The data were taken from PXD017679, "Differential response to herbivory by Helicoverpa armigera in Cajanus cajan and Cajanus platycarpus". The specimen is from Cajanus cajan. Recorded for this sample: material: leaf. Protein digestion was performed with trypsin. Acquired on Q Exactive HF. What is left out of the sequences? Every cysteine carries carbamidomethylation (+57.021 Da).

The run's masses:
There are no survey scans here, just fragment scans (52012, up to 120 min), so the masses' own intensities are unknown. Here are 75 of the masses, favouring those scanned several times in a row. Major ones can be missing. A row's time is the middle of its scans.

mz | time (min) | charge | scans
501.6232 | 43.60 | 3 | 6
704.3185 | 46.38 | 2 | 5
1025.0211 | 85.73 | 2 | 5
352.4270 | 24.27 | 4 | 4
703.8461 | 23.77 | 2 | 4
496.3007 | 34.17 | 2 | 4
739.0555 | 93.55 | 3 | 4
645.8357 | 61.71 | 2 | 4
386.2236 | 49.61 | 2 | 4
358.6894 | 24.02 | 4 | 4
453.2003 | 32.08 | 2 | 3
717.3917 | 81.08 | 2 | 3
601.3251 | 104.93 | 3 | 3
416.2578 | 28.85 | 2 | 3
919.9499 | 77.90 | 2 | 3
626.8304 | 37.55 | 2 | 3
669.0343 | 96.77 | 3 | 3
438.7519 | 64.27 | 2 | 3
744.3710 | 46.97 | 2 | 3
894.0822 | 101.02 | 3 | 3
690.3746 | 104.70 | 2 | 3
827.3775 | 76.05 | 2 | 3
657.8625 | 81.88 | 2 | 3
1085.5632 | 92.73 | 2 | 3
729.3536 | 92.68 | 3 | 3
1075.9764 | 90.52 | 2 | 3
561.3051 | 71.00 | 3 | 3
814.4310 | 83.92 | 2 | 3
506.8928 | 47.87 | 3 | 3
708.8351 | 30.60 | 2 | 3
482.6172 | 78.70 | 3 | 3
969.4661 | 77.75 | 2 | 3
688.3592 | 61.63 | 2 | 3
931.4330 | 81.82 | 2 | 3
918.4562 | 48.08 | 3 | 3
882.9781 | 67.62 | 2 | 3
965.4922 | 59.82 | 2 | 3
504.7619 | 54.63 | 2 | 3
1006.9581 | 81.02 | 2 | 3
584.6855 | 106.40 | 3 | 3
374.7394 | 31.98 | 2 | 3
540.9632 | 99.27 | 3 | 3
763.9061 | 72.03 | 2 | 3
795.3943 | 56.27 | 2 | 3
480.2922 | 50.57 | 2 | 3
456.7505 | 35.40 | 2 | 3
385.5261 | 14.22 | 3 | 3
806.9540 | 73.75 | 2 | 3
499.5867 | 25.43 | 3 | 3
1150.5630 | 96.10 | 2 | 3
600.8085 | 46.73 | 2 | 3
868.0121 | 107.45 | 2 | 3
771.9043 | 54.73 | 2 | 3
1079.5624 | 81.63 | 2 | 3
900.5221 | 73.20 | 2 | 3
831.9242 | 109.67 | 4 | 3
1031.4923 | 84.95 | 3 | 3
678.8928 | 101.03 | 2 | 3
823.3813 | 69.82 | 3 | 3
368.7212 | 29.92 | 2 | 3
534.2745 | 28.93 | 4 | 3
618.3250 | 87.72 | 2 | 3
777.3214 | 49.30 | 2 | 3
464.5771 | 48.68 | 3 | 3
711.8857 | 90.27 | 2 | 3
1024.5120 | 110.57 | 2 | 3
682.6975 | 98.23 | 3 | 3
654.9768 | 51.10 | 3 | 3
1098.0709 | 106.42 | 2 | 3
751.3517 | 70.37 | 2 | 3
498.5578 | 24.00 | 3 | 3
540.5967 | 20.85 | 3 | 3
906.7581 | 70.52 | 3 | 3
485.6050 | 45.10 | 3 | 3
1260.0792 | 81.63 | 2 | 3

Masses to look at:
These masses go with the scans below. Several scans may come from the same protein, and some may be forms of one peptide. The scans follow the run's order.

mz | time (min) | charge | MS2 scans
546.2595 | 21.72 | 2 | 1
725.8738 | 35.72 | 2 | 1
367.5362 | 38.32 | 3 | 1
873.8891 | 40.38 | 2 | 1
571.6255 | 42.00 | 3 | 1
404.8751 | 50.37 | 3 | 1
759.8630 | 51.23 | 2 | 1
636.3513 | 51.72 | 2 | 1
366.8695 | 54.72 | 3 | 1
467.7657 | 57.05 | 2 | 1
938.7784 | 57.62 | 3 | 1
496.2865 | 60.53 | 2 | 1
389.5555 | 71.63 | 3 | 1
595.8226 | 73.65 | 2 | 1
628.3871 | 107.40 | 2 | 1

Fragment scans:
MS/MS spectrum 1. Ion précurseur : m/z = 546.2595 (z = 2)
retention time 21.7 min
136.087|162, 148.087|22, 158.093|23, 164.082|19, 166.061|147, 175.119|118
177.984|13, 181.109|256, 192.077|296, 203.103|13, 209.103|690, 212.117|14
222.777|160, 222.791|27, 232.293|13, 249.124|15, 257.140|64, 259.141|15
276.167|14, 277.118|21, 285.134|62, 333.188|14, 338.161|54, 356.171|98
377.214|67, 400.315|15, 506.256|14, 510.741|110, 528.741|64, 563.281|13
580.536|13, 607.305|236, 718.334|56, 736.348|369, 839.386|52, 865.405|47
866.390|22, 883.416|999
Interpretation: AHFETETTR
Probability: 0.99
Also possible: none
Source protein: Eukaryotic peptide chain release factor GTP-binding subunit ERF3B (KK1_015953, A0A151T323)
Peak annotations:
mz,ion
175.119,y1
276.167,y2
377.214,y3
506.256,y4
607.305,y5
736.348,y6
883.416,y7
510.741,y8^2
209.103,b2
356.171,b3
158.093,y1-NH3
259.141,y2-NH3
718.334,y6-H2O
865.405,y7-H2O
866.390,y7-NH3
338.161,b3-H2O
181.109,a2
203.103,TT internal
249.124,FE-CO internal
257.140,HF-CO internal
277.118,FE internal
285.134,HF internal

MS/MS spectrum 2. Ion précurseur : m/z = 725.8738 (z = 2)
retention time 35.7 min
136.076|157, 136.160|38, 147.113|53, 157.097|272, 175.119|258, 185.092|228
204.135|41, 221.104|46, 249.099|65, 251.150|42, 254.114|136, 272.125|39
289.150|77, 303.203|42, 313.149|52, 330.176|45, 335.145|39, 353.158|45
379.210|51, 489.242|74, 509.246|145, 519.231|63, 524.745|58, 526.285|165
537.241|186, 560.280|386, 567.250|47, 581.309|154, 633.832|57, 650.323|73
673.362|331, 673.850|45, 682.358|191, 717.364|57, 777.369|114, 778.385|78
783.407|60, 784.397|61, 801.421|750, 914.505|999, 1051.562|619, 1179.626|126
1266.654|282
Interpretation: SPSQHLQIANAER
Probability: 0.99
Also possible: none
Source protein: Dolichyl-diphosphooligosaccharide--protein glycosyltransferase subunit 1 (KK1_025087, A0A151SE78)
Peak annotations:
mz,ion
175.119,y1
489.242,y4
560.280,y5
673.362,y6
801.421,y7
914.505,y8
1051.562,y9
526.285,y9^2
1179.626,y10
1266.654,y11
633.832,y11^2
682.358,y12^2
185.092,b2
272.125,b3
537.241,b5
650.323,b6
778.385,b7
783.407,y7-H2O
784.397,y7-NH3
581.309,y10-H2O^2
673.850,y12-NH3^2
254.114,b3-H2O
519.231,b5-H2O
157.097,a2
509.246,a5
717.364,p-NH3^2
251.150,HL internal
313.149,PSQ internal
335.145,SQH-H2O internal
353.158,SQH internal
379.210,QHL internal

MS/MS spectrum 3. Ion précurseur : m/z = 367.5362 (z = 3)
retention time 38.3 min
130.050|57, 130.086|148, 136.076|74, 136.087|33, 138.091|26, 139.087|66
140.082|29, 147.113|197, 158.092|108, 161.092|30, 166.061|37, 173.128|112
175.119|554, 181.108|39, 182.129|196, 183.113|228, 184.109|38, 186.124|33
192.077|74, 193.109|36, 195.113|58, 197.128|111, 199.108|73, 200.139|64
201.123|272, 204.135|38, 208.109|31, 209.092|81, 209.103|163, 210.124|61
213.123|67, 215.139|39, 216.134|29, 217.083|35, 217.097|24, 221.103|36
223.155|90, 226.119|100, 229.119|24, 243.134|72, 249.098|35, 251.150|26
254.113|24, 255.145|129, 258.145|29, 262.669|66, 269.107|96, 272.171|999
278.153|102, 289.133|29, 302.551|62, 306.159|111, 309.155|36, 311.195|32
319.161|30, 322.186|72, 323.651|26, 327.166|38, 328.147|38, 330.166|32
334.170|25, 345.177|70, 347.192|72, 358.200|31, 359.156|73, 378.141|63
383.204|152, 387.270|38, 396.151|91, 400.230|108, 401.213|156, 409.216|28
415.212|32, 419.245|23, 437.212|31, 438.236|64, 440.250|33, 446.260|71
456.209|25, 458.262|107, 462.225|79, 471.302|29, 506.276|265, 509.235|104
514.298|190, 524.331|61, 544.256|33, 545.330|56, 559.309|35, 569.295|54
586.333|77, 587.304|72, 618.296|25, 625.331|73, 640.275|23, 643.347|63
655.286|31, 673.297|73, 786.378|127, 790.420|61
Interpretation: KSELEIEPR
Probability: 0.99
Also possible: none
Source protein: Dolichyl-diphosphooligosaccharide--protein glycosyltransferase subunit 1 (KK1_025087, A0A151SE78)
Peak annotations:
mz,ion
175.119,y1
272.171,y2
401.213,y3
514.298,y4
643.347,y5
216.134,b2
345.177,b3
458.262,b4
587.304,b5
158.092,y1-NH3
255.145,y2-NH3
383.204,y3-H2O
625.331,y5-H2O
199.108,b2-NH3
327.166,b3-H2O
328.147,b3-NH3
440.250,b4-H2O
569.295,b5-H2O
559.309,a5
330.166,SEL internal
Probably co-isolated: DKDLAHIEEHMK/4 at m/z 367.18, with y1 147.113, y2 278.153, b3 359.156, y3 415.212, y4 544.256, y5 673.297, y6 786.378

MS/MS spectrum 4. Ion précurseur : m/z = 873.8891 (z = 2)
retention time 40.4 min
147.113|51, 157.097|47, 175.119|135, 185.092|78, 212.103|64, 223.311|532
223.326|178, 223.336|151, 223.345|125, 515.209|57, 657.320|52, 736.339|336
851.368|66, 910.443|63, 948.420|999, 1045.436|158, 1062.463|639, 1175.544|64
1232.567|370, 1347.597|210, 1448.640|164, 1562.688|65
Interpretation: SPNTDGINPDSCTNVR
Probability: 0.99
Also possible: none
Source protein: Polygalacturonase (KK1_018835, A0A151TB38)
Peak annotations:
mz,ion
175.119,y1
736.339,y6
851.368,y7
948.420,y8
1062.463,y9
1175.544,y10
1232.567,y11
1347.597,y12
1448.640,y13
1562.688,y14
185.092,b2
515.209,b5
1045.436,y9-NH3
157.097,a2
212.103,PN internal

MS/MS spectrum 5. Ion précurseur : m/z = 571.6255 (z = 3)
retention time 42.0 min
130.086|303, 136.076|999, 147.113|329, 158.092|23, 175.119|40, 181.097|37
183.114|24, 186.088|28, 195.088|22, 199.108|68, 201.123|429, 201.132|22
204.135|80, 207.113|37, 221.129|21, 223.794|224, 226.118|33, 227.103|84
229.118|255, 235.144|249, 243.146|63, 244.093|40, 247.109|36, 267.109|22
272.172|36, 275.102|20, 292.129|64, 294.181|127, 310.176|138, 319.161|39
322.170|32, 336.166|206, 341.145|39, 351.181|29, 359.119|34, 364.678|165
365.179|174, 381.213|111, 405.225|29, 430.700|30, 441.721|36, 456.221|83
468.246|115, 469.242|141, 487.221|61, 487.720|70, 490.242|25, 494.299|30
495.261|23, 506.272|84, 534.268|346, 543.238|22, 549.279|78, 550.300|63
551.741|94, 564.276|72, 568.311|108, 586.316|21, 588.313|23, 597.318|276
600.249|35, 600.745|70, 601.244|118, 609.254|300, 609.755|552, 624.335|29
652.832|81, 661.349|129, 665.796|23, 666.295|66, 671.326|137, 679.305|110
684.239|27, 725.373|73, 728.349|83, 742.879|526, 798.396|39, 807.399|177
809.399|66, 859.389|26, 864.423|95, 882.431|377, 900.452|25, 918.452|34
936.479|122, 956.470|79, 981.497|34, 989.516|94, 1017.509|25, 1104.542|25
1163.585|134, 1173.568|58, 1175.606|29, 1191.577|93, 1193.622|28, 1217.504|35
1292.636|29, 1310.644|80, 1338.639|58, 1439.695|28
Interpretation: VEYQTRPGGTGVSSFK
Probability: 0.99
Also possible: none
Source protein: Dolichyl-diphosphooligosaccharide--protein glycosyltransferase subunit 1 (KK1_025087, A0A151SE78)
Peak annotations:
mz,ion
147.113,y1
294.181,y2
381.213,y3
468.246,y4
624.335,y6
936.479,y10
1193.622,y12
597.318,y12^2
661.349,y13^2
742.879,y14^2
807.399,y15^2
229.118,b2
130.086,y1-NH3
588.313,y12-H2O^2
652.832,y13-NH3^2
798.396,y15-H2O^2
201.123,a2
469.242,PGGTGV internal
549.279,YQTR internal
136.076,Y immonium
Probably co-isolated: RFTEHGMNEDLAYK/3 at m/z 570.94, with y2 310.176, b3 405.225, y4 494.299, b4 534.268, b5 671.326, b6 728.349, b7 859.389, b10 1217.504

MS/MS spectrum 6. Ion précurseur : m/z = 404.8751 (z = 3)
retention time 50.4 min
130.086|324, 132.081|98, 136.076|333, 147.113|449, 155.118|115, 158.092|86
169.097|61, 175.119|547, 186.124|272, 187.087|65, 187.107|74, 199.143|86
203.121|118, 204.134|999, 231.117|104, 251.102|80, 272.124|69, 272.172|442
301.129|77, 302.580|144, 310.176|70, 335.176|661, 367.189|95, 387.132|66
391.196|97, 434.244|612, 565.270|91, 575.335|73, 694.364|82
Interpretation: FKDMGTVVMGK
Probability: 0.99
Also possible: none
Source protein: Eukaryotic peptide chain release factor GTP-binding subunit ERF3B (KK1_015953, A0A151T323)
Peak annotations:
mz,ion
147.113,y1
204.134,y2
335.176,y3
434.244,y4
391.196,b3
130.086,y1-NH3
186.124,y2-H2O
187.107,y2-NH3
199.143,VV internal
203.121,VM-CO internal
231.117,VM internal

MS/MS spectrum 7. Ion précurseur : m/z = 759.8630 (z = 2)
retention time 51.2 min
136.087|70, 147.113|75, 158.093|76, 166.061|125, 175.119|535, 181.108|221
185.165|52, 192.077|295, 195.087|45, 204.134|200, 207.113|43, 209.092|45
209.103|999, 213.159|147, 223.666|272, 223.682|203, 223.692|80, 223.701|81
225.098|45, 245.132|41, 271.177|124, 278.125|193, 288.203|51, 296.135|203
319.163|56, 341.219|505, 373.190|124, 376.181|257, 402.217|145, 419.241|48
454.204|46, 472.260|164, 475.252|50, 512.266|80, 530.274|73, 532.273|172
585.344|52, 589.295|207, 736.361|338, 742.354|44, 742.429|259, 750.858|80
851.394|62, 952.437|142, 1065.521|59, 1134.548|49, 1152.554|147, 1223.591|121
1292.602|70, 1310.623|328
Interpretation: AHSASLTDFGGVGDGK
Probability: 0.99
Also possible: none
Source protein: Polygalacturonase (KK1_018835, A0A151TB38)
Peak annotations:
mz,ion
147.113,y1
204.134,y2
319.163,y3
376.181,y4
475.252,y5
532.273,y6
589.295,y7
736.361,y8
851.394,y9
952.437,y10
1065.521,y11
1152.554,y12
1223.591,y13
1310.623,y14
209.103,b2
296.135,b3
454.204,b5
1134.548,y12-H2O
1292.602,y14-H2O
278.125,b3-H2O
181.108,a2
750.858,p-H2O^2
225.098,HS internal

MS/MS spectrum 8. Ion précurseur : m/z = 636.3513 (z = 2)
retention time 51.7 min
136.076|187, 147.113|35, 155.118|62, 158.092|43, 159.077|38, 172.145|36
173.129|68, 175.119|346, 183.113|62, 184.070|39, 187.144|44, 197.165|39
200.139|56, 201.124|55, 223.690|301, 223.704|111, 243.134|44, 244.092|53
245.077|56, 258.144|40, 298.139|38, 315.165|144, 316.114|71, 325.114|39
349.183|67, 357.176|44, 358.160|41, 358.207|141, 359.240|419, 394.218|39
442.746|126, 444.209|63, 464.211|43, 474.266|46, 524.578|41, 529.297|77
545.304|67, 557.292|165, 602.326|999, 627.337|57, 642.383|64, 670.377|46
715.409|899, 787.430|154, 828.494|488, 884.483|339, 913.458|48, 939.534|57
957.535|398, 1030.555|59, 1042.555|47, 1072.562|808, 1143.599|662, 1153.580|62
Interpretation: KADELIGADIAR
Probability: 0.99
Also possible: none
Source protein: Thioredoxin H-type (KK1_027966, A0A151S627)
Peak annotations:
mz,ion
175.119,y1
359.240,y3
474.266,y4
545.304,y5
602.326,y6
715.409,y7
358.207,y7^2
828.494,y8
957.535,y9
1072.562,y10
1143.599,y11
200.139,b2
315.165,b3
444.209,b4
557.292,b5
670.377,b6
913.458,b9
158.092,y1-NH3
183.113,b2-NH3
298.139,b3-NH3
172.145,a2
529.297,a5
642.383,a6
243.134,EL internal
244.092,GAD internal
245.077,DE internal
316.114,ADE internal
357.176,IGAD internal
358.160,DEL internal

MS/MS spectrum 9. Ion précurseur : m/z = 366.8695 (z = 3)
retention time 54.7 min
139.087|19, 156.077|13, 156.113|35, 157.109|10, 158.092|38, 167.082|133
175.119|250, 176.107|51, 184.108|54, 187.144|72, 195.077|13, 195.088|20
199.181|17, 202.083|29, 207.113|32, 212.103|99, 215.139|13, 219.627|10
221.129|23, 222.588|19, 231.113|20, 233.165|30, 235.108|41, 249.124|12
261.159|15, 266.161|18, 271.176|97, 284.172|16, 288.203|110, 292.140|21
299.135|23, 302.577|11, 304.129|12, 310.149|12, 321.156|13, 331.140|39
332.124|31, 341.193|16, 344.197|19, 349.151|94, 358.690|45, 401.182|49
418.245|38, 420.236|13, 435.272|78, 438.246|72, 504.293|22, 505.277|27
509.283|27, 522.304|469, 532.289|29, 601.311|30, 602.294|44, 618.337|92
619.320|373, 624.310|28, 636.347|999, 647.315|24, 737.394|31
Interpretation: FTILDAPGHK
Probability: 0.90
Also possible: none
Source protein: Eukaryotic peptide chain release factor GTP-binding subunit ERF3B (KK1_015953, A0A151T323)
Peak annotations:
mz,ion
284.172,y2
341.193,y3
438.246,y4
219.627,y4^2
509.283,y5
624.310,y6
737.394,y7
249.124,b2
266.161,y2-H2O
420.236,y4-H2O
231.113,b2-H2O
344.197,b3-H2O
221.129,a2

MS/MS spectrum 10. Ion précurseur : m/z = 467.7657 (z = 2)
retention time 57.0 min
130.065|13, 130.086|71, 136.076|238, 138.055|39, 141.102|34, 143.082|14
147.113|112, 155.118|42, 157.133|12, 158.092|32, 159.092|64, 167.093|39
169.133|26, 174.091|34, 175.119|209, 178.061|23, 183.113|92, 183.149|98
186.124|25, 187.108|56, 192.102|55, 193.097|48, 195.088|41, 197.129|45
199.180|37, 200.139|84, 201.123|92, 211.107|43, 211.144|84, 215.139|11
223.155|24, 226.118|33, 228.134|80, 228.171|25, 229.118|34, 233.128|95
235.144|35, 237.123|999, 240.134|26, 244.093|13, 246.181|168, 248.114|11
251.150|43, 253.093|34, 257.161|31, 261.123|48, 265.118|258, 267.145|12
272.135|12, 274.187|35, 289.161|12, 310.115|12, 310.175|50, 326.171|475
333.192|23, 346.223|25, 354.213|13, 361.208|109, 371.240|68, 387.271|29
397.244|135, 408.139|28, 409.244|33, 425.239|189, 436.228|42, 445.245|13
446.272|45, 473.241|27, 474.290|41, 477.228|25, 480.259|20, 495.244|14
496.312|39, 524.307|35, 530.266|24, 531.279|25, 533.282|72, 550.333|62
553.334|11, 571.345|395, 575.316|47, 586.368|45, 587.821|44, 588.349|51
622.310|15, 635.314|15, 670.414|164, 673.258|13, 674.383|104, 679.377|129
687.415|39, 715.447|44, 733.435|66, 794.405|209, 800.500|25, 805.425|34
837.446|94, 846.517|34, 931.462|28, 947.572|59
Interpretation: TYVPLDVK
Probability: 0.99
Also possible: none
Source protein: Dolichyl-diphosphooligosaccharide--protein glycosyltransferase subunit 1 (KK1_025087, A0A151SE78)
Peak annotations:
mz,ion
147.113,y1
246.181,y2
361.208,y3
474.290,y4
571.345,y5
670.414,y6
265.118,b2
130.086,y1-NH3
228.171,y2-H2O
553.334,y5-H2O
237.123,a2
425.239,VPLD internal
136.076,Y immonium
Probably co-isolated: VEPQTLFSKPVR/3 at m/z 467.60, with y1 175.119, b2 229.118, y2 274.187, b3 326.171, y3 371.240, y5 586.368, y6 733.435, y7 846.517, y8 947.572

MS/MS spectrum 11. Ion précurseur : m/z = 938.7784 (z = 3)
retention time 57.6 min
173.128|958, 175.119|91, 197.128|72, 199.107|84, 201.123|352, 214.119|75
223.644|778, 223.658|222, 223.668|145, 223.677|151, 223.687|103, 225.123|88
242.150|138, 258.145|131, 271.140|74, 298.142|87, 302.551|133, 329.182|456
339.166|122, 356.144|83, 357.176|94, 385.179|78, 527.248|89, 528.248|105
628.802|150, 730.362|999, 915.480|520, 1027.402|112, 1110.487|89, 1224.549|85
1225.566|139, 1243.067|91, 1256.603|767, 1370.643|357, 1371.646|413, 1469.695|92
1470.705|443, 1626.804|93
Interpretation: SLQLDSAEDNNGVVNPEDGKPEEVEK as its M+2 isotope
Probability: 0.85
Also possible: none
Source protein: Eukaryotic peptide chain release factor GTP-binding subunit ERF3B (KK1_015953, A0A151T323)
Peak annotations:
mz,ion
730.362,y6
915.480,y8
1256.603,y11
628.802,y11^2
1370.643,y12
201.123,b2
329.182,b3
258.145,y2-H2O
173.128,a2
214.119,VN internal
242.150,LQ internal
271.140,NGV internal
356.144,PEE internal
357.176,QLD internal
527.248,PEDGK internal
528.248,PEDGK internal iso1
1371.646,y12 iso1

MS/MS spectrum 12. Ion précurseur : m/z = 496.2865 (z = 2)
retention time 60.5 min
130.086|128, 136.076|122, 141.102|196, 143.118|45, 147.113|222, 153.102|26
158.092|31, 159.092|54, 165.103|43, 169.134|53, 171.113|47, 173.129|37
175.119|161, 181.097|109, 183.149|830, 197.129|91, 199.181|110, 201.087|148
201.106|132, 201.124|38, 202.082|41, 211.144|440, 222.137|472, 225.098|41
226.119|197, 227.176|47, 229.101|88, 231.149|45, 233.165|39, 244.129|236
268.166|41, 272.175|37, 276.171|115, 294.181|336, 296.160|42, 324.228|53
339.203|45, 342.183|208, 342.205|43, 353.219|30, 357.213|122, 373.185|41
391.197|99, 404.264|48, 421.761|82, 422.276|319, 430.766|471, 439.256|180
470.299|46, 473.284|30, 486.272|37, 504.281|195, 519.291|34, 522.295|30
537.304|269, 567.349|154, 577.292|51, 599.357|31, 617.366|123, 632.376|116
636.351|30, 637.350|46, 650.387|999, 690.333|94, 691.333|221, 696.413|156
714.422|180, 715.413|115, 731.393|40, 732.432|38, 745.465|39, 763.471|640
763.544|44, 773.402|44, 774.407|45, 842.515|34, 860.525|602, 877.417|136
Interpretation: MPILDKFK
Probability: 0.99
Also possible: none
Source protein: Eukaryotic peptide chain release factor GTP-binding subunit ERF3B (KK1_015953, A0A151T323)
Peak annotations:
mz,ion
147.113,y1
294.181,y2
422.276,y3
537.304,y4
650.387,y5
763.471,y6
860.525,y7
430.766,y7^2
229.101,b2
342.183,b3
130.086,y1-NH3
276.171,y2-H2O
404.264,y3-H2O
519.291,y4-H2O
632.376,y5-H2O
745.465,y6-H2O
842.515,y7-H2O
421.761,y7-H2O^2
201.106,a2
183.149,PI-CO internal
199.181,IL-CO internal
211.144,PI internal
227.176,IL internal
244.129,DK internal
324.228,PIL internal
342.205,ILD internal
357.213,LDK internal
391.197,DKF internal
439.256,PILD internal
470.299,ILDK internal
504.281,LDKF internal
567.349,PILDK internal
714.422,PILDKF internal

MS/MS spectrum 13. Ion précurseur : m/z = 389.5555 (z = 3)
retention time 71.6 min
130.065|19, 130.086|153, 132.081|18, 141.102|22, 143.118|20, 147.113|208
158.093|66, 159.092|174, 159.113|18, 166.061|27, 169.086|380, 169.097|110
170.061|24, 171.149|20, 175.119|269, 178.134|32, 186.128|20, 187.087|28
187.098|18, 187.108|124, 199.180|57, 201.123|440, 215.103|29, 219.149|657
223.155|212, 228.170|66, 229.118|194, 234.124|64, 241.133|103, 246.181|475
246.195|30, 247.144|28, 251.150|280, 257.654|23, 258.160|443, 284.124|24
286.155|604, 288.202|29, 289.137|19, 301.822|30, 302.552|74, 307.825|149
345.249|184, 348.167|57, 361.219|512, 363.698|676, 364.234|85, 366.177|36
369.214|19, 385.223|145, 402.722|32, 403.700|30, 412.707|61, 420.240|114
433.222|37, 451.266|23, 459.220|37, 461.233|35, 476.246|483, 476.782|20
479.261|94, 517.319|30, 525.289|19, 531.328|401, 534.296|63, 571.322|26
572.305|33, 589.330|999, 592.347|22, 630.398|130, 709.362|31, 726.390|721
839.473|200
Interpretation: none found

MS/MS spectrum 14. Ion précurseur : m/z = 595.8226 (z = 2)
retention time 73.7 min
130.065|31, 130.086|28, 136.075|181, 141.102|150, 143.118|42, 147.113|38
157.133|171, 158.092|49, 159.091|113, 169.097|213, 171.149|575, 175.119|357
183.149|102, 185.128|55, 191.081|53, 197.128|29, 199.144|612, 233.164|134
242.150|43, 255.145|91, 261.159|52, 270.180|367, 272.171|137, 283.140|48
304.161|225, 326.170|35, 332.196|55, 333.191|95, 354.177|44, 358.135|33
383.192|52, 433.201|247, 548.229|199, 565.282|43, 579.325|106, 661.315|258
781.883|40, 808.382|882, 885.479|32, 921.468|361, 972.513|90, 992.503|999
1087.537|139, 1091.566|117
Interpretation: VVAIFIDEER
Probability: 0.99
Also possible: none
Source protein: Eukaryotic peptide chain release factor GTP-binding subunit ERF3B (KK1_015953, A0A151T323)
Peak annotations:
mz,ion
175.119,y1
304.161,y2
433.201,y3
548.229,y4
661.315,y5
808.382,y6
921.468,y7
992.503,y8
1091.566,y9
199.144,b2
270.180,b3
158.092,y1-NH3
171.149,a2
157.133,AI-CO internal
185.128,AI internal
233.164,IF-CO internal
261.159,IF internal
332.196,AIF internal

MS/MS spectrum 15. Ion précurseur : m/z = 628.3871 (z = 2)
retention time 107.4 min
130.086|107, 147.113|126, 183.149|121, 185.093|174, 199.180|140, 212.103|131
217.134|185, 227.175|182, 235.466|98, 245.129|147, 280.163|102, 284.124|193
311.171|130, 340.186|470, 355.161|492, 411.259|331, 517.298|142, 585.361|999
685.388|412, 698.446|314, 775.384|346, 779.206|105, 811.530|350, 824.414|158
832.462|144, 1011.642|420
Interpretation: FPSILLPIEVK
Probability: 0.99
Also possible: none
Source protein: Peroxygenase 4 (KK1_046924, A0A151QQ25)
Peak annotations:
mz,ion
147.113,y1
585.361,y5
698.446,y6
811.530,y7
1011.642,y9
245.129,b2
130.086,y1-NH3
217.134,a2
185.093,PS internal
199.180,IL-CO internal
227.175,IL internal
340.186,PIE internal
411.259,PSIL internal

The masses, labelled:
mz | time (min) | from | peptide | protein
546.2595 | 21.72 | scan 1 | AHFETETTR | Eukaryotic peptide chain release factor GTP-binding subunit ERF3B (A0A151T323)
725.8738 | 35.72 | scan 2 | SPSQHLQIANAER | Dolichyl-diphosphooligosaccharide--protein glycosyltransferase subunit 1 (A0A151SE78)
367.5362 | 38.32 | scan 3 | KSELEIEPR | Dolichyl-diphosphooligosaccharide--protein glycosyltransferase subunit 1 (A0A151SE78)
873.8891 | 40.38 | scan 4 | SPNTDGINPDSCTNVR | Polygalacturonase (A0A151TB38)
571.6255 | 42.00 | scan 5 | VEYQTRPGGTGVSSFK | Dolichyl-diphosphooligosaccharide--protein glycosyltransferase subunit 1 (A0A151SE78)
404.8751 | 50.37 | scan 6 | FKDMGTVVMGK | Eukaryotic peptide chain release factor GTP-binding subunit ERF3B (A0A151T323)
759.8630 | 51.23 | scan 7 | AHSASLTDFGGVGDGK | Polygalacturonase (A0A151TB38)
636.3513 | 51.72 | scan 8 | KADELIGADIAR | Thioredoxin H-type (A0A151S627)
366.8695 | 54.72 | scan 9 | FTILDAPGHK | Eukaryotic peptide chain release factor GTP-binding subunit ERF3B (A0A151T323)
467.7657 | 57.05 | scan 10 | TYVPLDVK | Dolichyl-diphosphooligosaccharide--protein glycosyltransferase subunit 1 (A0A151SE78)
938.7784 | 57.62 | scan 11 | SLQLDSAEDNNGVVNPEDGKPEEVEK as its M+2 isotope | Eukaryotic peptide chain release factor GTP-binding subunit ERF3B (A0A151T323)
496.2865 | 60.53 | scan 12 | MPILDKFK | Eukaryotic peptide chain release factor GTP-binding subunit ERF3B (A0A151T323)
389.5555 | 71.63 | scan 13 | not assigned | -
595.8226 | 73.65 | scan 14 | VVAIFIDEER | Eukaryotic peptide chain release factor GTP-binding subunit ERF3B (A0A151T323)
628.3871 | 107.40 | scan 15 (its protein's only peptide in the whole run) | FPSILLPIEVK | Peroxygenase 4 (A0A151QQ25) (rests on one peptide)

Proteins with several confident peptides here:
- Scans 1, 6, 9, 11, 12 and 14: 6 peptides of Eukaryotic peptide chain release factor GTP-binding subunit ERF3B (KK1_015953, A0A151T323). These scans cover residues 10-35, 150-168, 311-327 and 350-359 of its 503 residues.
- Scans 2, 3, 5 and 10: 4 peptides of Dolichyl-diphosphooligosaccharide--protein glycosyltransferase subunit 1 (KK1_025087, A0A151SE78). These scans cover residues 26-38, 94-101, 266-281 and 314-322 of its 467 residues.
- Scans 4 and 7: 2 peptides of Polygalacturonase (KK1_018835, A0A151TB38). These scans cover residues 66-81 and 252-267 of its 397 residues.